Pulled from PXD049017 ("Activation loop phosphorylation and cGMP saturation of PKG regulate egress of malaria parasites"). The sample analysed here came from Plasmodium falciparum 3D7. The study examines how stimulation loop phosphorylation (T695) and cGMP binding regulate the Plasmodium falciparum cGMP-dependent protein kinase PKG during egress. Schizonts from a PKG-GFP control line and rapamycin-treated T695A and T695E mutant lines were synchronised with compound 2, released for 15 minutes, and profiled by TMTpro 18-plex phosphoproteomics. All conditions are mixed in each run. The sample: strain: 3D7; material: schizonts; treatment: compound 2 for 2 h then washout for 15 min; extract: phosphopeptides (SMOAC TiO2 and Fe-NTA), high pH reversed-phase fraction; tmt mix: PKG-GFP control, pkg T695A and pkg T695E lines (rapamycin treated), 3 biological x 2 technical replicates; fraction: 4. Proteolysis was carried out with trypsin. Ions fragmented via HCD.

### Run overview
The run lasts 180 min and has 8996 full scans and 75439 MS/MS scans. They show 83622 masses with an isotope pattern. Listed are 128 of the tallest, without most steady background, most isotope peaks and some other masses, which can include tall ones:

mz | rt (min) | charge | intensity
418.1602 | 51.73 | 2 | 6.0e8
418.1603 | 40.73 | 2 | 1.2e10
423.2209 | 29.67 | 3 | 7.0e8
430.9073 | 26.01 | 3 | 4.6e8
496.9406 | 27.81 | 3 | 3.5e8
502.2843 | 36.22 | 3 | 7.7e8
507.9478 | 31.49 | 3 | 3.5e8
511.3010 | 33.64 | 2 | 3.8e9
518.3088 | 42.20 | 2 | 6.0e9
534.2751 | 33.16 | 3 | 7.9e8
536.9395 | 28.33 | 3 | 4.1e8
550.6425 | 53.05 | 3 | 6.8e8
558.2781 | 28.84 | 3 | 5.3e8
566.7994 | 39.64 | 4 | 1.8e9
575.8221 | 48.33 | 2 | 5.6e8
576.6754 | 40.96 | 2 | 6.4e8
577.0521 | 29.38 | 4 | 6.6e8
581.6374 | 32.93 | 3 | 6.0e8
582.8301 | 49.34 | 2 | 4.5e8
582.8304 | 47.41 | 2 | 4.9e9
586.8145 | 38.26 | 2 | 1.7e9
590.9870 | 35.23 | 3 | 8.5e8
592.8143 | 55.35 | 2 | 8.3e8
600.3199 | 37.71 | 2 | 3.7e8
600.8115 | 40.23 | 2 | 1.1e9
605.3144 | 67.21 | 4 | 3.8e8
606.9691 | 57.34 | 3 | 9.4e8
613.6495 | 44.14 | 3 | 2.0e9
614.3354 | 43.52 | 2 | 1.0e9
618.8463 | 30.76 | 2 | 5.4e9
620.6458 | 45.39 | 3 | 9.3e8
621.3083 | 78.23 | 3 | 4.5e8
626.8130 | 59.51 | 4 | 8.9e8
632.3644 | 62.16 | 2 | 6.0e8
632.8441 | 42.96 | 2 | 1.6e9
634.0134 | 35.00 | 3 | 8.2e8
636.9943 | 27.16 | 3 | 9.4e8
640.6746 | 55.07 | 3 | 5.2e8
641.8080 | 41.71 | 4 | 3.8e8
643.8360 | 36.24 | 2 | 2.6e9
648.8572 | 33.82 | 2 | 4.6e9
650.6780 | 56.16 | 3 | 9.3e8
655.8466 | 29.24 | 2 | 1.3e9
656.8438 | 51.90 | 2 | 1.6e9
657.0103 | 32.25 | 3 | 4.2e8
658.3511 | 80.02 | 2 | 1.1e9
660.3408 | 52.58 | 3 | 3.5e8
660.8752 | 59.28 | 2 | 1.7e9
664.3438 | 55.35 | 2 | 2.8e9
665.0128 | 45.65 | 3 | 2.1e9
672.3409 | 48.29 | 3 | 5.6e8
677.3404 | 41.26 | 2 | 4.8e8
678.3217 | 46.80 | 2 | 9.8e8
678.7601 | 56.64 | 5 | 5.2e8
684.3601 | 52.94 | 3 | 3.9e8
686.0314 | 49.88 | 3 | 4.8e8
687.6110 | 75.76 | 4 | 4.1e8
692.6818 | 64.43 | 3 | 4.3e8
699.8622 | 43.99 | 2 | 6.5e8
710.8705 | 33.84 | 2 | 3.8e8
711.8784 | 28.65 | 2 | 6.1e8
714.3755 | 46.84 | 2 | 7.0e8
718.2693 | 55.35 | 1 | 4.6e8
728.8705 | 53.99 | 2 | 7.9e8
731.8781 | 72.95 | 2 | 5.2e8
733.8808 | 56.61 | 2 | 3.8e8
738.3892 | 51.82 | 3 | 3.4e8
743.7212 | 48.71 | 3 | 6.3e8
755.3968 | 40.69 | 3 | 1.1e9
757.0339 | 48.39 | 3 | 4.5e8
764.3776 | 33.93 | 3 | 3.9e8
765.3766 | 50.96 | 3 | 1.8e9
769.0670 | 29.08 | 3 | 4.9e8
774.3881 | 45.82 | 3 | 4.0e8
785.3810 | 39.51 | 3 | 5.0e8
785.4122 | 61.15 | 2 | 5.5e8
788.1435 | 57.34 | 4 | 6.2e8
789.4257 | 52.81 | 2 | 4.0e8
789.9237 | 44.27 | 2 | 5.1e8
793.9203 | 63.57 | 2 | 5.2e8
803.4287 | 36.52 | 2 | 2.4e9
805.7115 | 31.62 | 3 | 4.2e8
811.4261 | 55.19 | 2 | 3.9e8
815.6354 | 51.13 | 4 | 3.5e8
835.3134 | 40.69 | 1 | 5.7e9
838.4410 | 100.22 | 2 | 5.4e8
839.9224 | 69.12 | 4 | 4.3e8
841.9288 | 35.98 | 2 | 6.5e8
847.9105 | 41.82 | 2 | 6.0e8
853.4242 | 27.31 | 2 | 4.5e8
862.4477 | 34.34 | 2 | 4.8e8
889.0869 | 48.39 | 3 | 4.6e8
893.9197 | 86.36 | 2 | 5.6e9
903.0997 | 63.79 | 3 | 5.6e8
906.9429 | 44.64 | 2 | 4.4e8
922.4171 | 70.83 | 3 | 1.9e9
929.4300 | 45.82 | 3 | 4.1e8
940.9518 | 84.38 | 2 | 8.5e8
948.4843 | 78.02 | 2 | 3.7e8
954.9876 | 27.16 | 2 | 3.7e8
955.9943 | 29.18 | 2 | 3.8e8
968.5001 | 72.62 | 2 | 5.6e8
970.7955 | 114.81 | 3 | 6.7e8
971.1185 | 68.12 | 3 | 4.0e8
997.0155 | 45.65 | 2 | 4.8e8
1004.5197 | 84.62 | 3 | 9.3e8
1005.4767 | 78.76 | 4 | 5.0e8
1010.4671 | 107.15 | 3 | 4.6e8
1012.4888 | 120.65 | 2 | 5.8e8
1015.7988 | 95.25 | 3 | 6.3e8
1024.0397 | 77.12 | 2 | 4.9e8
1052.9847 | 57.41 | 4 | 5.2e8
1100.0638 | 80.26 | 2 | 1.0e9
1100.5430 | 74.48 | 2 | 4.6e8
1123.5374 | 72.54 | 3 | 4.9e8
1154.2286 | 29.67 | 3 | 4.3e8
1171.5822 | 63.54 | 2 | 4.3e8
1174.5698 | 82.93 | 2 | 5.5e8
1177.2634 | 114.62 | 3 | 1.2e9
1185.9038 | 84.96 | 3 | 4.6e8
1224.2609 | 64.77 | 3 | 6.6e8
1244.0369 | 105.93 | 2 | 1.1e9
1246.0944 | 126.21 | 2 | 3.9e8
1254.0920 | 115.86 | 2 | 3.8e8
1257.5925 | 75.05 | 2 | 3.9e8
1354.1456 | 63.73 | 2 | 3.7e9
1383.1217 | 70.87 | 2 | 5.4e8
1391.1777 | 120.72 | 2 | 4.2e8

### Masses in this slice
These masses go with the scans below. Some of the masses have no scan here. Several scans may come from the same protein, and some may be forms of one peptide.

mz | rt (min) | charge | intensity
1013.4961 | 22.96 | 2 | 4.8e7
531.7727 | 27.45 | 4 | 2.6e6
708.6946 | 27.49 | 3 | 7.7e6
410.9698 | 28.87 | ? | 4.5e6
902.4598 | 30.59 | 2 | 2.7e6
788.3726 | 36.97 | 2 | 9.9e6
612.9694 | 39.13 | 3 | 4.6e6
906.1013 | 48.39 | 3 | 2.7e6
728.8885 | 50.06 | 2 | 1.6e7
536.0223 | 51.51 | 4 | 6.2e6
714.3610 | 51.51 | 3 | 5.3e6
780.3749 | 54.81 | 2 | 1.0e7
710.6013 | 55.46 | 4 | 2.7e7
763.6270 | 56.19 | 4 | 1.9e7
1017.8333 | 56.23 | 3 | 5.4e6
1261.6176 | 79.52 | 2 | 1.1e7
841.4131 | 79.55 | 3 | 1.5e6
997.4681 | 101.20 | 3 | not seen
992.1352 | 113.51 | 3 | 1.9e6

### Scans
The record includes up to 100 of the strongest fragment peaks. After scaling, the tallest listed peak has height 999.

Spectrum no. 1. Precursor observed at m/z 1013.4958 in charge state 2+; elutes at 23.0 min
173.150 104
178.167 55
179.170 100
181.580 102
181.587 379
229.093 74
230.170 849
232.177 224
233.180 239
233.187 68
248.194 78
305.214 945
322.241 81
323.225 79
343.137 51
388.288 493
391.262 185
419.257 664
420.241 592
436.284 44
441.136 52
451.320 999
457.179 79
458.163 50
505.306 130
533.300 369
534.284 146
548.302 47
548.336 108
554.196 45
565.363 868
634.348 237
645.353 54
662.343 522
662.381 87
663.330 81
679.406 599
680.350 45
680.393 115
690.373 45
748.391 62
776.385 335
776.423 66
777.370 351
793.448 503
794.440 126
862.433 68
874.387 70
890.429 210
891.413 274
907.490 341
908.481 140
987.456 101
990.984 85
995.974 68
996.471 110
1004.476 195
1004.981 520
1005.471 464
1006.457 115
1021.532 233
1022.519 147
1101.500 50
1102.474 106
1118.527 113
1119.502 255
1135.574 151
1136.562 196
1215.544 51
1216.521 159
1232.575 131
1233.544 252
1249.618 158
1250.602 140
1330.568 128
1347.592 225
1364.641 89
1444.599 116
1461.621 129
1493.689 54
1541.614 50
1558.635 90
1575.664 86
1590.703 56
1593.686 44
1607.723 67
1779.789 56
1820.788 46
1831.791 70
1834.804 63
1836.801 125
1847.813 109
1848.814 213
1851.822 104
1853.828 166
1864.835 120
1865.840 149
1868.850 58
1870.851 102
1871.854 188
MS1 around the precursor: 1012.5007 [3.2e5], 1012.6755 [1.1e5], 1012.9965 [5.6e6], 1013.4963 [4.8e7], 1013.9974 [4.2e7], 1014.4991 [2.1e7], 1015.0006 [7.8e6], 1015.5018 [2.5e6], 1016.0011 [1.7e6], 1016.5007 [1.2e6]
Matches: none found

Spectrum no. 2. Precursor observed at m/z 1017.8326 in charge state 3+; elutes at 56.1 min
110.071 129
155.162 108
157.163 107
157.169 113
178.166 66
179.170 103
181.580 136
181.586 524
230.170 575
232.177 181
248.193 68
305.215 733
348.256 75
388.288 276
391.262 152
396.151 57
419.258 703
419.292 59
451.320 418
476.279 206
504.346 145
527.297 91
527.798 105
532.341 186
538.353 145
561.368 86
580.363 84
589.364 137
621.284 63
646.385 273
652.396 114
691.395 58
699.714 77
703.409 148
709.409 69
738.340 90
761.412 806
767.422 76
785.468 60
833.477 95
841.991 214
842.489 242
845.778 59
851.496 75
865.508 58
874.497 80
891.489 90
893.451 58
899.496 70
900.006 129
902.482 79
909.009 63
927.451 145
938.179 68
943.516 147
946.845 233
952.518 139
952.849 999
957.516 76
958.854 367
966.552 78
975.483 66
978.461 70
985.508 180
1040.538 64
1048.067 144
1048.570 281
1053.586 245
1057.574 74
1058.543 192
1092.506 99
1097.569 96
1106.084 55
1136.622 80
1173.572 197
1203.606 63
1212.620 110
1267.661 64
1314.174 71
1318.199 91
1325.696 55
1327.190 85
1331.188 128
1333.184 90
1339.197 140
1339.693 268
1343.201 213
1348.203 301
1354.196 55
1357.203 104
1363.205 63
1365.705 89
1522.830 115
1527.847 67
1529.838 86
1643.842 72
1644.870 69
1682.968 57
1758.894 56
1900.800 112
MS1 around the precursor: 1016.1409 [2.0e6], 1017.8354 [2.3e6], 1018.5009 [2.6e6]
Matches:
1. (+304.21)-NLNDIS(+79.97)DDNK(+304.21)T(+79.97)STREEK(+304.21): confident
Source protein: Uncharacterized protein (PF3D7_1122500, Q8IIE1)
Fragment matches: 305.22 = intact tag, 391.26 = a1, 419.26 = b1, 451.32 = y1, 504.35 = a2, 527.30 = y6 2+, 527.80 = y6 2+ isotope, 532.34 = b2, 580.36 = y2, 646.39 = b3, 691.40 = y3-H2O, 709.41 = y3, 761.41 = b4, 841.99 = y9-H3PO4 2+, 842.49 = y9-H3PO4 2+ isotope, 865.51 = y4, 874.50 = b5, 899.50 = y10-H3PO4 2+, 900.01 = y10-H3PO4 2+ isotope, 943.52 = b6-H3PO4, 966.55 = y5, 1053.59 = y6, 1058.54 = b7-H3PO4, 1136.62 = y7-H3PO4, 1173.57 = b8-H3PO4, 1682.97 = y9-H3PO4

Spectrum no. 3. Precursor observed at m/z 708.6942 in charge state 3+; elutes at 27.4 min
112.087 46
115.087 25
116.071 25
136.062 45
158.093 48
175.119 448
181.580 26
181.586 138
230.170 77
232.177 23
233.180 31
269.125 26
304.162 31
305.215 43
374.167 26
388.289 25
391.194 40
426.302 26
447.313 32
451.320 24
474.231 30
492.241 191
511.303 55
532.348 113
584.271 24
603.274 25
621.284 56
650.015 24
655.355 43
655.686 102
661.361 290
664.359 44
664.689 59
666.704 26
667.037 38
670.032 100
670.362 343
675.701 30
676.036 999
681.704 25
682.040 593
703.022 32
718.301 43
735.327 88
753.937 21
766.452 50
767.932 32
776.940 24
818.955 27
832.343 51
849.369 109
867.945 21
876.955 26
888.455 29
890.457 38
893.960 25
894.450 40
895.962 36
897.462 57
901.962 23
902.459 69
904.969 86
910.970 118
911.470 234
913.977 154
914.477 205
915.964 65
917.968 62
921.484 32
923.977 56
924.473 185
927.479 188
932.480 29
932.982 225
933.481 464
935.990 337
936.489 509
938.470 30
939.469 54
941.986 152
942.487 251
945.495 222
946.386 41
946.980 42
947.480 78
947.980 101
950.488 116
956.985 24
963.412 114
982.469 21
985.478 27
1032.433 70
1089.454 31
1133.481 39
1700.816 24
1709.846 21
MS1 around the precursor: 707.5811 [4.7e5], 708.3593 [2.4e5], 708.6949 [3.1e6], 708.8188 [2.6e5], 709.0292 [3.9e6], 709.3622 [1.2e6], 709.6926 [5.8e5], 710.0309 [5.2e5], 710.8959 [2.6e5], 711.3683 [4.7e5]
Matches:
1. (+304.21)-K(+304.21)RTS(+79.97)NNNETSER: fairly confident
2. (+304.21)-K(+304.21)RT(+79.97)SNNNETSER: doubtful
Source protein: Uncharacterized protein (PF3D7_1122500, Q8IIE1)
Fragment matches for the leading candidate: 112.09 = imm. R-NH3, 158.09 = y1-NH3, 175.12 = y1, 304.16 = y2, 305.22 = intact tag, 374.17 = y3-NH3, 391.19 = y3, 447.31 = b2 2+, 474.23 = y4-H2O, 492.24 = y4, 532.35 = b4-H3PO4 2+, 603.27 = y5-H2O, 621.28 = y5, 676.04 = precursor-H3PO4 3+, 703.02 = precursor-NH3 3+, 718.30 = y6-NH3, 735.33 = y6, 767.93 = b8-H3PO4 2+, 832.34 = y7-NH3, 849.37 = y7, 901.96 = b10-H2O 2+, 910.97 = b10 2+, 911.47 = b10 2+ isotope, 946.39 = y8-NH3, 963.41 = y8, 1032.43 = y9-H3PO4, 1133.48 = y10-H3PO4

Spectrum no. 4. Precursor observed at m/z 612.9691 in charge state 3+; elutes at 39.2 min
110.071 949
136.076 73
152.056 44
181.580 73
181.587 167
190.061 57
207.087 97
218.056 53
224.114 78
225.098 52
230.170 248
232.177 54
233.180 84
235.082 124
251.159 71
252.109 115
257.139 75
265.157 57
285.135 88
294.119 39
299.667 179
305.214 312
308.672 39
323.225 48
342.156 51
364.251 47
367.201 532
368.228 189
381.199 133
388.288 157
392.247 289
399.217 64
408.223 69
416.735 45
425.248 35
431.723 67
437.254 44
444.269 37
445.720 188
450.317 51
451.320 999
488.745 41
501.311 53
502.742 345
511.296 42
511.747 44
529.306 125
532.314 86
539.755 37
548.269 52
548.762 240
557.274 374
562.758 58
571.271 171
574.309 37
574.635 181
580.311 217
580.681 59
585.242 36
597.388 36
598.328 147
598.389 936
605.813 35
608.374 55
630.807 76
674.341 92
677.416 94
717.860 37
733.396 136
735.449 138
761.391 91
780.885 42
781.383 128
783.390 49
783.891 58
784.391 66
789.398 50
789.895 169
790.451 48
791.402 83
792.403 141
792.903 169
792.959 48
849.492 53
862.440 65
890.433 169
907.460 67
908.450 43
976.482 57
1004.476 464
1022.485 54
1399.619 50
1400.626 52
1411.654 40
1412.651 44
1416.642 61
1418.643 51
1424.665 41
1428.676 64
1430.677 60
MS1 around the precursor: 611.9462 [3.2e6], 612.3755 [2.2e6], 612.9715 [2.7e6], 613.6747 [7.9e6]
Matches:
1. (+304.21)-SHS(+79.97)YENHFK(+304.21): confident
Source protein: Uncharacterized protein (PF3D7_1122500, Q8IIE1)
Fragment matches: 110.07 = imm. H, 136.08 = imm. Y, 224.11 = internal-NH-CO, 252.11 = internal-NH, 257.14 = internal-HF-CO, 265.16 = b2 2+, 285.14 = internal-HF, 299.67 = b3-H3PO4 2+, 305.21 = intact tag, 364.25 = a1, 368.23 = y3 2+, 381.20 = b4-H3PO4 2+, 392.25 = b1, 416.74 = y4-NH3 2+, 425.25 = y4 2+, 445.72 = b5-H3PO4 2+, 451.32 = y1, 501.31 = a2, 502.74 = b6-H3PO4 2+, 511.30 = b2-H2O, 529.31 = b2, 571.27 = b7-H3PO4 2+, 580.31 = precursor-H3PO4 3+, 598.33 = b3-H3PO4, 598.39 = y2, 605.81 = y7-H3PO4 2+, 674.34 = y8-H3PO4 2+, 735.45 = y3, 761.39 = b4-H3PO4, 849.49 = y4, 890.43 = b5-H3PO4, 1004.48 = b6-H3PO4

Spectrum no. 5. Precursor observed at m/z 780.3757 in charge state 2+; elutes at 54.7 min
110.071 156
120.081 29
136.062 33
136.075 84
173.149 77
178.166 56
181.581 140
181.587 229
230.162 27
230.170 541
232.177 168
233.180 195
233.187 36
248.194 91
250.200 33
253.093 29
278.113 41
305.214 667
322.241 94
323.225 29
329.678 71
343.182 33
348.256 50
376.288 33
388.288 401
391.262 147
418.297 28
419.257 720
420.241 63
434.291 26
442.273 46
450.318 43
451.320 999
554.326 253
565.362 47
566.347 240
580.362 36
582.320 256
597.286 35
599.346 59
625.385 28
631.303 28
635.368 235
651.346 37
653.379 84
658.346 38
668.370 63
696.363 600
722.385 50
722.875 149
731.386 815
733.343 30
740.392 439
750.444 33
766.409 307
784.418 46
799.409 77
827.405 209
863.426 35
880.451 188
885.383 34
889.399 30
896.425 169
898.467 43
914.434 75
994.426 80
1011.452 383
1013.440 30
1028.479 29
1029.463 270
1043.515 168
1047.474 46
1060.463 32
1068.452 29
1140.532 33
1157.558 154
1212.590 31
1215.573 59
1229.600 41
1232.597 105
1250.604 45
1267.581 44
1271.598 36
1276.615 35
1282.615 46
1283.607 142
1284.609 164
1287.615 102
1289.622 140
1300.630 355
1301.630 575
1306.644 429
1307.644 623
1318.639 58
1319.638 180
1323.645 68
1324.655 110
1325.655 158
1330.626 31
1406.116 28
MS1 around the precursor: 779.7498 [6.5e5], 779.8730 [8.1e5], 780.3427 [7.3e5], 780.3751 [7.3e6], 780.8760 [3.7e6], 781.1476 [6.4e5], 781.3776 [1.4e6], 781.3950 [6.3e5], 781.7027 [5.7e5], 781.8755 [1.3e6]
Matches:
1. (+304.21)-NYNMS(+79.97)DK(+304.21): confident
Source protein: Uncharacterized protein (PF3D7_1122500, Q8IIE1)
Fragment matches: 136.08 = imm. Y, 305.21 = intact tag, 391.26 = a1, 419.26 = b1, 434.29 = y1-NH3, 451.32 = y1, 554.33 = a2, 566.35 = y2, 582.32 = b2, 635.37 = y3-H3PO4, 668.37 = a3, 696.36 = b3, 731.39 = precursor-H3PO4 2+, 733.34 = y3, 766.41 = y4-H3PO4, 799.41 = a4, 827.41 = b4, 880.45 = y5-H3PO4, 896.43 = b5-H3PO4, 1011.45 = b6-H3PO4, 1043.52 = y6-H3PO4

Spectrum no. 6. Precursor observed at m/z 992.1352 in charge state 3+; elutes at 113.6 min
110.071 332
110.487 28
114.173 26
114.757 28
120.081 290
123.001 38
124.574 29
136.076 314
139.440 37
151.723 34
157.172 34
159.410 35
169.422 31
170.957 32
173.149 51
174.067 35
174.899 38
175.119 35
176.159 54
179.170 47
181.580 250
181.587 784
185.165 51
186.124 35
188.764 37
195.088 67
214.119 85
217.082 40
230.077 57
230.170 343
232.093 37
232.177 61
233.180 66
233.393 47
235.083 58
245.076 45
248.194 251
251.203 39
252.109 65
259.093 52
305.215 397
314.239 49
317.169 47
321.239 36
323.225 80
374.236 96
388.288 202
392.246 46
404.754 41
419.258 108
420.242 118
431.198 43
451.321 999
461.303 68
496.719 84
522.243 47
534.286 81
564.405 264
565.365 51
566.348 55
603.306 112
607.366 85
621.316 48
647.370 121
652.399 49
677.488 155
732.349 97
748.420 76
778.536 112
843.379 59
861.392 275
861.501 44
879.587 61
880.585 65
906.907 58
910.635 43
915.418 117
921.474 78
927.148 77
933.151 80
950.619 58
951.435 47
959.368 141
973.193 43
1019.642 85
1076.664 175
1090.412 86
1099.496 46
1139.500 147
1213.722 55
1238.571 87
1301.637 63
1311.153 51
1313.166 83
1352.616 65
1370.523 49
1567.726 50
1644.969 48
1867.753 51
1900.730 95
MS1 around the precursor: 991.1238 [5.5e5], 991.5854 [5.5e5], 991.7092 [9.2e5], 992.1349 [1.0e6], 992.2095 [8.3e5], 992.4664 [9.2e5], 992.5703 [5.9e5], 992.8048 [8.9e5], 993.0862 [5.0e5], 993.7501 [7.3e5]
Matches:
1. (+304.21)-S(+79.97)NDEEMFVNVNHGS(+79.97)ATTLLK(+304.21): confident
Source protein: Uncharacterized protein (PF3D7_1122500, Q8IIE1)
Fragment matches: 110.07 = imm. H, 120.08 = imm. F, 305.22 = intact tag, 451.32 = y1, 564.41 = y2, 603.31 = b3-H3PO4, 607.37 = y9-H3PO4 2+, 677.49 = y3, 732.35 = b4-H3PO4, 778.54 = y4, 861.39 = b5-H3PO4, 879.59 = y5, 880.59 = y5 isotope, 950.62 = y6, 959.37 = b5, 1019.64 = y7-H3PO4, 1076.66 = y8-H3PO4, 1090.41 = b6, 1139.50 = b7-H3PO4, 1213.72 = y9-H3PO4, 1238.57 = b8-H3PO4, 1352.62 = b9-H3PO4

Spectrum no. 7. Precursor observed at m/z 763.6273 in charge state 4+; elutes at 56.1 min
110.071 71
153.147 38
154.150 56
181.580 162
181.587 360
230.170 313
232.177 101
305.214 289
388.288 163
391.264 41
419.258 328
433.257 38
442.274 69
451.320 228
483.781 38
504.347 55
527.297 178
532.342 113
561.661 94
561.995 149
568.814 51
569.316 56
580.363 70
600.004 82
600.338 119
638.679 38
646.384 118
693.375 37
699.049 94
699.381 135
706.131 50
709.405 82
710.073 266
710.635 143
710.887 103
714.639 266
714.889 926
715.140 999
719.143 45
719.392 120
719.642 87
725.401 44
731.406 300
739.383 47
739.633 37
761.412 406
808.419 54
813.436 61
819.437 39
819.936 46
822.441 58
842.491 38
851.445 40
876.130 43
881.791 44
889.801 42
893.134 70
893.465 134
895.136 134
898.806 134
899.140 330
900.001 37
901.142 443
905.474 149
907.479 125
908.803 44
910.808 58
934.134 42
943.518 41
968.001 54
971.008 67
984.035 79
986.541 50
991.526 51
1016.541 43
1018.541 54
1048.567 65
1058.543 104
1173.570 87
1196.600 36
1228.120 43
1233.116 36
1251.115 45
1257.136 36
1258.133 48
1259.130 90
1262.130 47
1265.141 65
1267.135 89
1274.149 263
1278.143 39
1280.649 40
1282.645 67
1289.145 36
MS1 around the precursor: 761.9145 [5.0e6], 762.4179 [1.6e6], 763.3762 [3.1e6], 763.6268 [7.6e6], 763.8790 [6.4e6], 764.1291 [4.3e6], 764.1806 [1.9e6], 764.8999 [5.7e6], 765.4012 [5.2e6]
The same neutral mass as scan 2, at another charge and at about the same time. Shared peaks include that scan's b1, b2, b3, b4, y1, y2, y3 and y6 2+.
Matches:
1. (+304.21)-NLNDIS(+79.97)DDNK(+304.21)T(+79.97)STREEK(+304.21): leaning
2. (+304.21)-NLNDIS(+79.97)DDNK(+304.21)TS(+79.97)TREEK(+304.21): doubtful
Source protein: Uncharacterized protein (PF3D7_1122500, Q8IIE1)
Fragment matches for the leading candidate: 305.21 = intact tag, 391.26 = a1, 419.26 = b1, 433.26 = y4 2+, 451.32 = y1, 483.78 = y5 2+, 504.35 = a2, 527.30 = y6 2+, 532.34 = b2, 568.81 = y7-H3PO4 2+, 569.32 = y7-H3PO4 2+ isotope, 580.36 = y2, 646.38 = b3, 709.41 = y3, 761.41 = b4, 943.52 = b6-H3PO4, 1058.54 = b7-H3PO4, 1173.57 = b8-H3PO4

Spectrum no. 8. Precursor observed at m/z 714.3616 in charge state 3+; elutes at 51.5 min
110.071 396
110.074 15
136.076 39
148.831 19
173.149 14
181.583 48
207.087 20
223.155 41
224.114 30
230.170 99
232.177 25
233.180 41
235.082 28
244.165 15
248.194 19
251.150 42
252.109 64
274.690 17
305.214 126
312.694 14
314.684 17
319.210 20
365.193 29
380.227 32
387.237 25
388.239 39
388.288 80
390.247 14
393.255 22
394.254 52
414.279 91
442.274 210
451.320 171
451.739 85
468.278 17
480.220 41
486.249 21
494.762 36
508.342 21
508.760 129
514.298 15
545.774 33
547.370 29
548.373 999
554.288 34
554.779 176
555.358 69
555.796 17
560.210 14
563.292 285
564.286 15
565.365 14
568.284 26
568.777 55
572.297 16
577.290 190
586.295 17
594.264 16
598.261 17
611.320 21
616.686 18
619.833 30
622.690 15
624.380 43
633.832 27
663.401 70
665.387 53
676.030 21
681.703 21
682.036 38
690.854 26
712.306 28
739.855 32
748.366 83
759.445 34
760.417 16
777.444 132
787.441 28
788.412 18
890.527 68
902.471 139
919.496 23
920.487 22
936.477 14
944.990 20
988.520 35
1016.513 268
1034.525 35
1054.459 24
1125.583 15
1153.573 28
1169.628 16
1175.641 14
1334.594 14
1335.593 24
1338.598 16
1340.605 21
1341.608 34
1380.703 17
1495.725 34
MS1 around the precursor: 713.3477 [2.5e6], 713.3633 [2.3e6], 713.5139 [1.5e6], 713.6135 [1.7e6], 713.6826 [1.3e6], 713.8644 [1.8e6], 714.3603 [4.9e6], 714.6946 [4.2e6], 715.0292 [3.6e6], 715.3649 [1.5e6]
Matches:
1. (+304.21)-HIS(+79.97)YDNHLNDPK(+304.21): confident
Source protein: Uncharacterized protein (PF3D7_1122500, Q8IIE1)
Fragment matches: 110.07 = imm. H, 136.08 = imm. Y, 223.16 = internal-HL-CO, 224.11 = internal-NH-CO, 251.15 = internal-HL, 252.11 = internal-NH, 274.69 = y2 2+, 305.21 = intact tag, 312.69 = b3-H3PO4 2+, 365.19 = internal-NHL, 414.28 = a1, 442.27 = b1, 451.32 = y1, 451.74 = b5-H3PO4 2+, 480.22 = internal-DNHL, 508.76 = b6-H3PO4 2+, 514.30 = y6 2+, 548.37 = y2, 555.36 = b2, 577.29 = b7-H3PO4 2+, 624.38 = b3-H3PO4, 633.83 = b8-H3PO4 2+, 663.40 = y3, 681.70 = precursor-H3PO4 3+, 682.04 = precursor-H3PO4 3+ isotope, 690.85 = b9-H3PO4 2+, 748.37 = b10-H3PO4 2+, 760.42 = y4-NH3, 777.44 = y4, 787.44 = b4-H3PO4, 890.53 = y5, 902.47 = b5-H3PO4, 1016.51 = b6-H3PO4, 1153.57 = b7-H3PO4, 1380.70 = b9-H3PO4, 1495.73 = b10-H3PO4

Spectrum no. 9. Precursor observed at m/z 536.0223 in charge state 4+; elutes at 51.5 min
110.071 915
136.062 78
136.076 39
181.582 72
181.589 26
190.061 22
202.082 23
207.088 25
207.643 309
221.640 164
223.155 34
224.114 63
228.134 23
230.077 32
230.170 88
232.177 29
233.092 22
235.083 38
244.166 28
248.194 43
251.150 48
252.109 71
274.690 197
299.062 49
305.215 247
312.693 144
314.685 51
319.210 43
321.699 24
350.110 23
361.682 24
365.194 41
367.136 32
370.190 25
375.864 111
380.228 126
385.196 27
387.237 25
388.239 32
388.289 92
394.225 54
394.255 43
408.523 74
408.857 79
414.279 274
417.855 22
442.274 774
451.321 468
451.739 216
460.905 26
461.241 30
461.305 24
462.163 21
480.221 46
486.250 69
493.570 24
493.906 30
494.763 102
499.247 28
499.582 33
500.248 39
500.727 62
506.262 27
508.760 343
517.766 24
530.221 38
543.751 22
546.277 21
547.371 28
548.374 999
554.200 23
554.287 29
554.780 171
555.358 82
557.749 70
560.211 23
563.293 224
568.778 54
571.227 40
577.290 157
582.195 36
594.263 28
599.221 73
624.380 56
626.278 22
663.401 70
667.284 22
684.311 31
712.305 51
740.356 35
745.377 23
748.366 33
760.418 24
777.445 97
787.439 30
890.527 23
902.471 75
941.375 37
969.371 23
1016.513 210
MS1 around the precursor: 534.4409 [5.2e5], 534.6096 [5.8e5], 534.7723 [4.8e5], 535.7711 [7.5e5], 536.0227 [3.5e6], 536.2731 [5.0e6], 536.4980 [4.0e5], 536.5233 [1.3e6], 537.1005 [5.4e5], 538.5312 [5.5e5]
Same neutral mass as scan 8, in a different charge state and at about the same time. The peaks in common include scan 8's b1, b2, y1, y2, y2 2+, y3, y4 and y5.
Matches:
1. (+304.21)-HIS(+79.97)YDNHLNDPK(+304.21): confident
Source protein: Uncharacterized protein (PF3D7_1122500, Q8IIE1)
Fragment matches: 110.07 = imm. H, 136.08 = imm. Y, 202.08 = internal-DN-CO, 221.64 = b1 2+, 223.16 = internal-HL-CO, 224.11 = internal-NH-CO, 228.13 = internal-LN, 230.08 = internal-DN, 251.15 = internal-HL, 252.11 = internal-NH, 274.69 = y2 2+, 305.22 = intact tag, 312.69 = b3-H3PO4 2+, 361.68 = b3 2+, 365.19 = internal-NHL, 367.14 = internal-DNH, 394.23 = b4-H3PO4 2+, 414.28 = a1, 417.86 = b7 3+, 442.27 = b1, 451.32 = y1, 451.74 = b5-H3PO4 2+, 480.22 = internal-DNHL, 500.73 = b5 2+, 508.76 = b6-H3PO4 2+, 548.37 = y2, 555.36 = b2, 557.75 = b6 2+, 577.29 = b7-H3PO4 2+, 624.38 = b3-H3PO4, 626.28 = b7 2+, 663.40 = y3, 748.37 = b10-H3PO4 2+, 760.42 = y4-NH3, 777.45 = y4, 787.44 = b4-H3PO4, 890.53 = y5, 902.47 = b5-H3PO4, 1016.51 = b6-H3PO4

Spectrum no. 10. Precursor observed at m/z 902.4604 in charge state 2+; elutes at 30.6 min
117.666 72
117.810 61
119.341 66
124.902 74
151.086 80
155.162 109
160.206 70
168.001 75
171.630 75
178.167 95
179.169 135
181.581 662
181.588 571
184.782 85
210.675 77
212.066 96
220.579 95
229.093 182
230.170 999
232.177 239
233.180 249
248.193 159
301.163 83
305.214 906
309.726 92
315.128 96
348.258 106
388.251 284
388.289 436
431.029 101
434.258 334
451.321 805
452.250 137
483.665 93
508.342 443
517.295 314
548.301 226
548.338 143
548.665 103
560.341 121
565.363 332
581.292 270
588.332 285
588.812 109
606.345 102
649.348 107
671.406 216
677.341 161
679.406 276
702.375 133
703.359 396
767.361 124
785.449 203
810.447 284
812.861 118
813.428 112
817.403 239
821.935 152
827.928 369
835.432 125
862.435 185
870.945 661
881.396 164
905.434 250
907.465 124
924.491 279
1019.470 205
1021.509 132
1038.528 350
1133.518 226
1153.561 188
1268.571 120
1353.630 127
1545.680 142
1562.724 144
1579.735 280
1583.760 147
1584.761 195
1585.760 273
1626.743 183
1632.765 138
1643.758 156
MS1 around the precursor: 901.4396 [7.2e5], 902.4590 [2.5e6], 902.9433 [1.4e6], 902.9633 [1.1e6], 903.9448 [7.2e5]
Matches:
1. (+304.21)-ENENNNNYGK(+304.21): confident
Source protein: Uncharacterized protein (PF3D7_1122500, Q8IIE1)
Fragment matches: 305.21 = intact tag, 434.26 = b1, 451.32 = y1, 508.34 = y2, 548.30 = b2, 649.35 = a3, 671.41 = y3, 677.34 = b3, 785.45 = y4, 905.43 = b5, 1019.47 = b6, 1133.52 = b7, 1353.63 = y9-NH3

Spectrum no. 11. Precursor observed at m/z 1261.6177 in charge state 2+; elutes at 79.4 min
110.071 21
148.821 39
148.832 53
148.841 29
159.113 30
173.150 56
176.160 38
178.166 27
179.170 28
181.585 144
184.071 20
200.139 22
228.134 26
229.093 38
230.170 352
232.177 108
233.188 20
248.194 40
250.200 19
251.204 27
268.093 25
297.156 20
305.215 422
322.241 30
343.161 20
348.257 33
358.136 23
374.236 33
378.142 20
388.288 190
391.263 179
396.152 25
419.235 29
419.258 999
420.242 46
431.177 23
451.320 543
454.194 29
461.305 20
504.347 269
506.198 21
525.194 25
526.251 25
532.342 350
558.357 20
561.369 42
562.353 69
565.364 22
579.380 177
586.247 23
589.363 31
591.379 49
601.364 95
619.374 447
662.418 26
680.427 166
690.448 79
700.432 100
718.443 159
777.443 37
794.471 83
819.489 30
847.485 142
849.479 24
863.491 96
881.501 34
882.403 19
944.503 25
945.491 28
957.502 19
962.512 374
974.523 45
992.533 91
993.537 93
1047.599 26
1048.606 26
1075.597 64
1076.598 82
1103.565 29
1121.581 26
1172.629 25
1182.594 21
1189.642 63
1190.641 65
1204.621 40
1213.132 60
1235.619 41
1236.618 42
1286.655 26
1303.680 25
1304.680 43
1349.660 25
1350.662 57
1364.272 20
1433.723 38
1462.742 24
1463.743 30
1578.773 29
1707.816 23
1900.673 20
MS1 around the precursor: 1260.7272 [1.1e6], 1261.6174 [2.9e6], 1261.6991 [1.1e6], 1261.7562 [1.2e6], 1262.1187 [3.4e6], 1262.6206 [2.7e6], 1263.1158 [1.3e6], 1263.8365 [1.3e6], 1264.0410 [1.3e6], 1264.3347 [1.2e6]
Matches:
1. (+304.21)-NISVEDLNNEES(+79.97)NTQK(+304.21): confident
Source protein: Uncharacterized protein (PF3D7_1122500, Q8IIE1)
Fragment matches: 200.14 = internal-LN-CO, 228.13 = internal-LN, 229.09 = internal-NN, 305.22 = intact tag, 343.16 = internal-DLN, 358.14 = internal-NNE, 391.26 = a1, 419.26 = b1, 431.18 = internal-SVED, 451.32 = y1, 504.35 = a2, 532.34 = b2, 561.37 = y2-H2O, 562.35 = y2-NH3, 579.38 = y2, 591.38 = a3, 601.36 = b3-H2O, 619.37 = b3, 662.42 = y3-H2O, 680.43 = y3, 690.45 = a4, 700.43 = b4-H2O, 718.44 = b4, 777.44 = y4-NH3, 794.47 = y4, 819.49 = a5, 847.49 = b5, 863.49 = y5-H3PO4, 944.50 = b6-H2O, 945.49 = b6-NH3, 962.51 = b6, 992.53 = y6-H3PO4, 993.54 = y6-H3PO4 isotope, 1047.60 = a7, 1048.61 = a7 isotope, 1075.60 = b7, 1076.60 = b7 isotope, 1121.58 = y7-H3PO4, 1189.64 = b8, 1190.64 = b8 isotope, 1235.62 = y8-H3PO4, 1236.62 = y8-H3PO4 isotope, 1286.66 = b9-NH3, 1303.68 = b9, 1349.66 = y9-H3PO4, 1462.74 = y10-H3PO4, 1463.74 = y10-H3PO4 isotope

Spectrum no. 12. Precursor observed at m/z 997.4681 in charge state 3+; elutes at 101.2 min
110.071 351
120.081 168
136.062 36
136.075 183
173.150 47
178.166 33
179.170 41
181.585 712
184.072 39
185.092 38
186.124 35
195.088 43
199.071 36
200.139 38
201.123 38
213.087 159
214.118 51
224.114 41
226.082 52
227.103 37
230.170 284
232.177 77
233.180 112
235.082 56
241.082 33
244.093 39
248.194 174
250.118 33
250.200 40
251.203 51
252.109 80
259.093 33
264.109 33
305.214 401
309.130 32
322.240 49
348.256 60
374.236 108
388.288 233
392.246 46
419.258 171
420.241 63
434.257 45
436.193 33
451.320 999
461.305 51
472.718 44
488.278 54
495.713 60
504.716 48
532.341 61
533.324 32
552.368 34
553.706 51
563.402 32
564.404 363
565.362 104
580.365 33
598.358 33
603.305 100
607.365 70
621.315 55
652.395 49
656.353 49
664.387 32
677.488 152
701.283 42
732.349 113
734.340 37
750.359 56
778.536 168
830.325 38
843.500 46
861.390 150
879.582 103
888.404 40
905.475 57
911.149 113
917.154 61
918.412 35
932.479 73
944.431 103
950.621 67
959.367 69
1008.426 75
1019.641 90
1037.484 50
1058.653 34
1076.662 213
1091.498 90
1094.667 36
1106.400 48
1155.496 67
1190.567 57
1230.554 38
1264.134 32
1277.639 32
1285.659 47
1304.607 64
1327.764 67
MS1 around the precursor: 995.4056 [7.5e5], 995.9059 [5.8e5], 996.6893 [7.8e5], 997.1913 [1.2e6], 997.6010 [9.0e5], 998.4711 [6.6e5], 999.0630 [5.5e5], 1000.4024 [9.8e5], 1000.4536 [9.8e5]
Against scan 6, the neutral mass is about 16.00 Da heavier. Shared peaks include that scan's b5, y1, y2, y3, y4, y5 and y6. Moved by the same mass: scan 6's b6 to 1106.40.
Matches:
1. (+304.21)-S(+79.97)NDEEM(+15.99)FVNVNHGS(+79.97)ATTLLK(+304.21): confident
Source protein: Uncharacterized protein (PF3D7_1122500, Q8IIE1)
Fragment matches: 110.07 = imm. H, 120.08 = imm. F, 305.21 = intact tag, 309.13 = internal-NHG, 451.32 = y1, 488.28 = b2-H3PO4, 564.40 = y2, 603.31 = b3-H3PO4, 607.37 = y9-H3PO4 2+, 656.35 = y9 2+, 664.39 = y10-H3PO4 2+, 677.49 = y3, 701.28 = b3, 732.35 = b4-H3PO4, 778.54 = y4, 830.33 = b4, 861.39 = b5-H3PO4, 879.58 = y5, 888.40 = b13-H3PO4 2+, 950.62 = y6, 959.37 = b5, 1008.43 = b6-H3PO4, 1019.64 = y7-H3PO4, 1076.66 = y8-H3PO4, 1106.40 = b6, 1155.50 = b7-H3PO4, 1327.76 = y10-H3PO4

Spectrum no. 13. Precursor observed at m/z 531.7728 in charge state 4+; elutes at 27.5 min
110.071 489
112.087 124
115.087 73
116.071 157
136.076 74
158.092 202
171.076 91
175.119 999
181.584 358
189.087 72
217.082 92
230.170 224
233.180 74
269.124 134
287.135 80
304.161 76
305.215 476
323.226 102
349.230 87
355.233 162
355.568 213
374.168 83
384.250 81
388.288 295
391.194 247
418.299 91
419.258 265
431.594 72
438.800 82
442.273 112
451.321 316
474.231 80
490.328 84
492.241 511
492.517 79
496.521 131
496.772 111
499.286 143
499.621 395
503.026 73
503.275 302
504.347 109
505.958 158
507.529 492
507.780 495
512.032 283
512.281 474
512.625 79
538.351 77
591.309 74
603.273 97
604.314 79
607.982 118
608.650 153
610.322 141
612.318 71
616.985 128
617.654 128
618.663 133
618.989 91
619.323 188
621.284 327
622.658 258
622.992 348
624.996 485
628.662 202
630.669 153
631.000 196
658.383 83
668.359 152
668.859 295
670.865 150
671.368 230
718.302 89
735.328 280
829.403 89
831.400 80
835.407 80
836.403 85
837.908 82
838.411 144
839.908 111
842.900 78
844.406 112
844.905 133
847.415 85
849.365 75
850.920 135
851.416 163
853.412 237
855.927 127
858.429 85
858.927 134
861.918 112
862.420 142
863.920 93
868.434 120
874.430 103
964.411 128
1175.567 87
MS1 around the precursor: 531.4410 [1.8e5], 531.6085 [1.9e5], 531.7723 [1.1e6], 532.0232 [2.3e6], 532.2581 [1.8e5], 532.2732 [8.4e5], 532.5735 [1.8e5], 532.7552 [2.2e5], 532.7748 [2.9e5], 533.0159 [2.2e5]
Same neutral mass as scan 3, at another charge and at about the same time. Shared peaks include scan 3's y1, y2, y3, y4, y5, y6 and y7.
Matches:
1. (+304.21)-K(+304.21)RTS(+79.97)NNNETSER: tentative
2. (+304.21)-K(+304.21)RT(+79.97)SNNNETSER: tentative
Source protein: Uncharacterized protein (PF3D7_1122500, Q8IIE1)
Fragment matches for the leading candidate: 112.09 = imm. R-NH3, 158.09 = y1-NH3, 175.12 = y1, 287.14 = y2-NH3, 304.16 = y2, 305.22 = intact tag, 374.17 = y3-NH3, 391.19 = y3, 438.80 = b2-NH3 2+, 474.23 = y4-H2O, 492.24 = y4, 603.27 = y5-H2O, 621.28 = y5, 718.30 = y6-NH3, 735.33 = y6, 849.37 = y7, 858.93 = b9-NH3 2+

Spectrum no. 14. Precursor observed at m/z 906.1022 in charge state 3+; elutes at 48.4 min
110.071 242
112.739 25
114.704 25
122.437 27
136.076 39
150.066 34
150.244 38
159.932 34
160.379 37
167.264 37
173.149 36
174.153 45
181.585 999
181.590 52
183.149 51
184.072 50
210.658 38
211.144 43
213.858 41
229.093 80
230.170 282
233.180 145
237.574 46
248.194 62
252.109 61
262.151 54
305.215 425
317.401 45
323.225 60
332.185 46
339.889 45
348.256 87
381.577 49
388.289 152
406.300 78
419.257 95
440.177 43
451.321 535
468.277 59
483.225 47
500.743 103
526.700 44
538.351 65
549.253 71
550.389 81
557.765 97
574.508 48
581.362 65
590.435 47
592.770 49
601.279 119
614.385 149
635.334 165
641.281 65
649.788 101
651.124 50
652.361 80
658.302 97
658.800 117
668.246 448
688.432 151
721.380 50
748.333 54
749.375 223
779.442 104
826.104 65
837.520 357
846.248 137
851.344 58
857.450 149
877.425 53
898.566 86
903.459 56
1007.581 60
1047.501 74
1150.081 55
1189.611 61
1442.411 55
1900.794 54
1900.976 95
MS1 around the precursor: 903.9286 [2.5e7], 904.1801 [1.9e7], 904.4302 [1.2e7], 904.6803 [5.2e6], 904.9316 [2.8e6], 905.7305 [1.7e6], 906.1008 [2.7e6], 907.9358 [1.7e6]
Matches:
1. (+304.21)-TNDNHNNSNVNT(+79.97)PIC(+57.02)SVK(+304.21): tentative
2. (+304.21)-TNDNHNNSNVNTPIC(+57.02)S(+79.97)VK(+304.21): doubtful
Source protein: Uncharacterized protein (PF3D7_1122500, Q8IIE1)
Fragment matches for the leading candidate: 110.07 = imm. H, 305.22 = intact tag, 451.32 = y1, 500.74 = b6 2+, 549.25 = b7-NH3 2+, 550.39 = y2, 557.77 = b7 2+, 592.77 = b8-NH3 2+, 601.28 = b8 2+, 635.33 = b3, 649.79 = b9-NH3 2+, 658.30 = b9 2+, 658.80 = b9 2+ isotope, 721.38 = a4, 749.38 = b4, 779.44 = y4-H2O, 1007.58 = y6

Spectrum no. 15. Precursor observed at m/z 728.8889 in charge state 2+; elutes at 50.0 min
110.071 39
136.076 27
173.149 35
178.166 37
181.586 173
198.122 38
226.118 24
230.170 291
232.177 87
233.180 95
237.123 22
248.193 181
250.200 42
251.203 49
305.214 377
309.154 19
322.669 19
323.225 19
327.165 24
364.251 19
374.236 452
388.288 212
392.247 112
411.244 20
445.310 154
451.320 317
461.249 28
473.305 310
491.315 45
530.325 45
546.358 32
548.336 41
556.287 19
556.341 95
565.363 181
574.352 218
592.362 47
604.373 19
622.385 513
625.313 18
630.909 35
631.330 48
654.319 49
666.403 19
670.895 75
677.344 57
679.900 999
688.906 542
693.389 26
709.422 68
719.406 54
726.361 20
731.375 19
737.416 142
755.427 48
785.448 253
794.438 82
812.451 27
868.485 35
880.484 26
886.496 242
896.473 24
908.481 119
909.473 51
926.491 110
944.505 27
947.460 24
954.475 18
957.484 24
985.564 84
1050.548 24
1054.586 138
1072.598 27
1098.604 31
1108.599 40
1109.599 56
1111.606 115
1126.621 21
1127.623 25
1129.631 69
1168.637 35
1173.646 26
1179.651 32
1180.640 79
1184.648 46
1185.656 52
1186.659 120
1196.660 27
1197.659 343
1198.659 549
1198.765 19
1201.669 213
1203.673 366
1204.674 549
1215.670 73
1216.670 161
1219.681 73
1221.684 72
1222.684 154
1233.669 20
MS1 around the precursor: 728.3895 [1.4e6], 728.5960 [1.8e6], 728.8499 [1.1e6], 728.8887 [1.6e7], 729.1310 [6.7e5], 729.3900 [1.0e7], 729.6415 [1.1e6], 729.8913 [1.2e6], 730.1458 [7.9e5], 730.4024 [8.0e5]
Matches:
1. (+304.21)-S(+79.97)VTYGNK(+304.21): confident
Source protein: Uncharacterized protein (PF3D7_1122500, Q8IIE1)
Fragment matches: 136.08 = imm. Y, 305.21 = intact tag, 451.32 = y1, 473.31 = b2-H3PO4, 548.34 = y2-NH3, 565.36 = y2, 574.35 = b3-H3PO4, 604.37 = y3-H2O, 622.39 = y3, 654.32 = b3-H2O, 679.90 = precursor-H3PO4 2+, 737.42 = b4-H3PO4, 785.45 = y4, 794.44 = b5-H3PO4, 868.49 = y5-H2O, 886.50 = y5, 908.48 = b6-H3PO4, 985.56 = y6

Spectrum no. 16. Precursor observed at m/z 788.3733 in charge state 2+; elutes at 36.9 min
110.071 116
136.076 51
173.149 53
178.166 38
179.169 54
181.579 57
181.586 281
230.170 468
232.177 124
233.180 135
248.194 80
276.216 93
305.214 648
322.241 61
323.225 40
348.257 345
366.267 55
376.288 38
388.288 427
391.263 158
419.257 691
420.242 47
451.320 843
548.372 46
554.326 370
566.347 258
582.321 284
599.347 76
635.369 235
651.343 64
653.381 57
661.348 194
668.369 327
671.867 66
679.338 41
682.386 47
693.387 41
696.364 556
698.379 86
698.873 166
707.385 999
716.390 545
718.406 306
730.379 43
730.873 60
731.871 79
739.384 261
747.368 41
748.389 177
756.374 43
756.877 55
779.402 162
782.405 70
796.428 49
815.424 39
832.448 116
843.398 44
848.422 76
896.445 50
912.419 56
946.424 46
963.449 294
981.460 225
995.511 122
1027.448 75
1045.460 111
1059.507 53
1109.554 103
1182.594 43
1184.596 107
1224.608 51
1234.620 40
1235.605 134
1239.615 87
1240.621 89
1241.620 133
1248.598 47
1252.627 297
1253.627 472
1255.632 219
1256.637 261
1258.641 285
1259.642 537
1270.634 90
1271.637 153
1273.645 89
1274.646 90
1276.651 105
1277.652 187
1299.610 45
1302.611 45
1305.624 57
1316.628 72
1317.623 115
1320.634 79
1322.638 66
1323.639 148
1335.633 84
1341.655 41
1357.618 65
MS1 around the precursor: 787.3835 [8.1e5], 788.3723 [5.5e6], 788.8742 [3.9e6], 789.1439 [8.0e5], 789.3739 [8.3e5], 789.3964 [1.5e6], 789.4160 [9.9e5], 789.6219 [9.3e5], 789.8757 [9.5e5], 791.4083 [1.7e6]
Against scan 5, the neutral mass is about 16.00 Da heavier. Shared peaks include that scan's b1, b2, b3, y1 and y2. Moved by the same mass: that scan's b4 to 843.40.
Matches:
1. (+304.21)-NYNM(+15.99)S(+79.97)DK(+304.21): confident
Source protein: Uncharacterized protein (PF3D7_1122500, Q8IIE1)
Fragment matches: 136.08 = imm. Y, 305.21 = intact tag, 391.26 = a1, 419.26 = b1, 451.32 = y1, 554.33 = a2, 566.35 = y2, 582.32 = b2, 635.37 = y3-H3PO4, 668.37 = a3, 679.34 = b3-NH3, 696.36 = b3, 739.38 = precursor-H3PO4 2+, 756.37 = precursor-CH4SO 2+, 756.88 = precursor-CH4SO 2+ isotope, 779.40 = b4-CH4SO, 782.41 = y4-H3PO4, 843.40 = b4, 896.45 = y5-H3PO4, 912.42 = b5-H3PO4, 1027.45 = b6-H3PO4, 1059.51 = y6-H3PO4

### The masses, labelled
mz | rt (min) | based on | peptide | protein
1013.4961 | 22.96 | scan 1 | unlabelled | -
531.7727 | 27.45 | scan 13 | (+304.21)-K(+304.21)RTS(+79.97)NNNETSER (site uncertain) | Uncharacterized protein (Q8IIE1)
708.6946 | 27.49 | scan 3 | (+304.21)-K(+304.21)RTS(+79.97)NNNETSER (site uncertain) | Uncharacterized protein (Q8IIE1)
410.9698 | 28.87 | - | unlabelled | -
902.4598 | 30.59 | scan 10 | (+304.21)-ENENNNNYGK(+304.21) | Uncharacterized protein (Q8IIE1)
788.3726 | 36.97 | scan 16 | (+304.21)-NYNM(+15.99)S(+79.97)DK(+304.21) | Uncharacterized protein (Q8IIE1)
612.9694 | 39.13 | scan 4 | (+304.21)-SHS(+79.97)YENHFK(+304.21) | Uncharacterized protein (Q8IIE1)
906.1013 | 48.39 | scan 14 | (+304.21)-TNDNHNNSNVNT(+79.97)PIC(+57.02)SVK(+304.21) (site uncertain) | Uncharacterized protein (Q8IIE1)
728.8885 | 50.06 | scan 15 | (+304.21)-S(+79.97)VTYGNK(+304.21) | Uncharacterized protein (Q8IIE1)
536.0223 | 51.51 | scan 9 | (+304.21)-HIS(+79.97)YDNHLNDPK(+304.21) | Uncharacterized protein (Q8IIE1)
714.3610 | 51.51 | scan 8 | (+304.21)-HIS(+79.97)YDNHLNDPK(+304.21) | Uncharacterized protein (Q8IIE1)
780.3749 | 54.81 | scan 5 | (+304.21)-NYNMS(+79.97)DK(+304.21) | Uncharacterized protein (Q8IIE1)
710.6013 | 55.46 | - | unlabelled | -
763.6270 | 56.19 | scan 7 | (+304.21)-NLNDIS(+79.97)DDNK(+304.21)T(+79.97)STREEK(+304.21) (site uncertain) | Uncharacterized protein (Q8IIE1)
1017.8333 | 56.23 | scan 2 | (+304.21)-NLNDIS(+79.97)DDNK(+304.21)T(+79.97)STREEK(+304.21) | Uncharacterized protein (Q8IIE1)
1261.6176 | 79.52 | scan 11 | (+304.21)-NISVEDLNNEES(+79.97)NTQK(+304.21) | Uncharacterized protein (Q8IIE1)
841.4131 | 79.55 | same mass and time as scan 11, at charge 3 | (+304.21)-NISVEDLNNEES(+79.97)NTQK(+304.21) | Uncharacterized protein (Q8IIE1)
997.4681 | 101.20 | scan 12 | (+304.21)-S(+79.97)NDEEM(+15.99)FVNVNHGS(+79.97)ATTLLK(+304.21) | Uncharacterized protein (Q8IIE1)
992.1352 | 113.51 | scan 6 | (+304.21)-S(+79.97)NDEEMFVNVNHGS(+79.97)ATTLLK(+304.21) | Uncharacterized protein (Q8IIE1)

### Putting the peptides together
- Scans 2, 3, 4, 5, 6, 7, 8, 9, 10, 11, 12, 13, 14, 15 and 16: 10 peptides of Uncharacterized protein (PF3D7_1122500, Q8IIE1). These scans cover residues 11-22, 66-83, 89-104, 364-370, 703-709, 877-897, 967-976, 1082-1101 and 1167-1183 of its 1956 residues.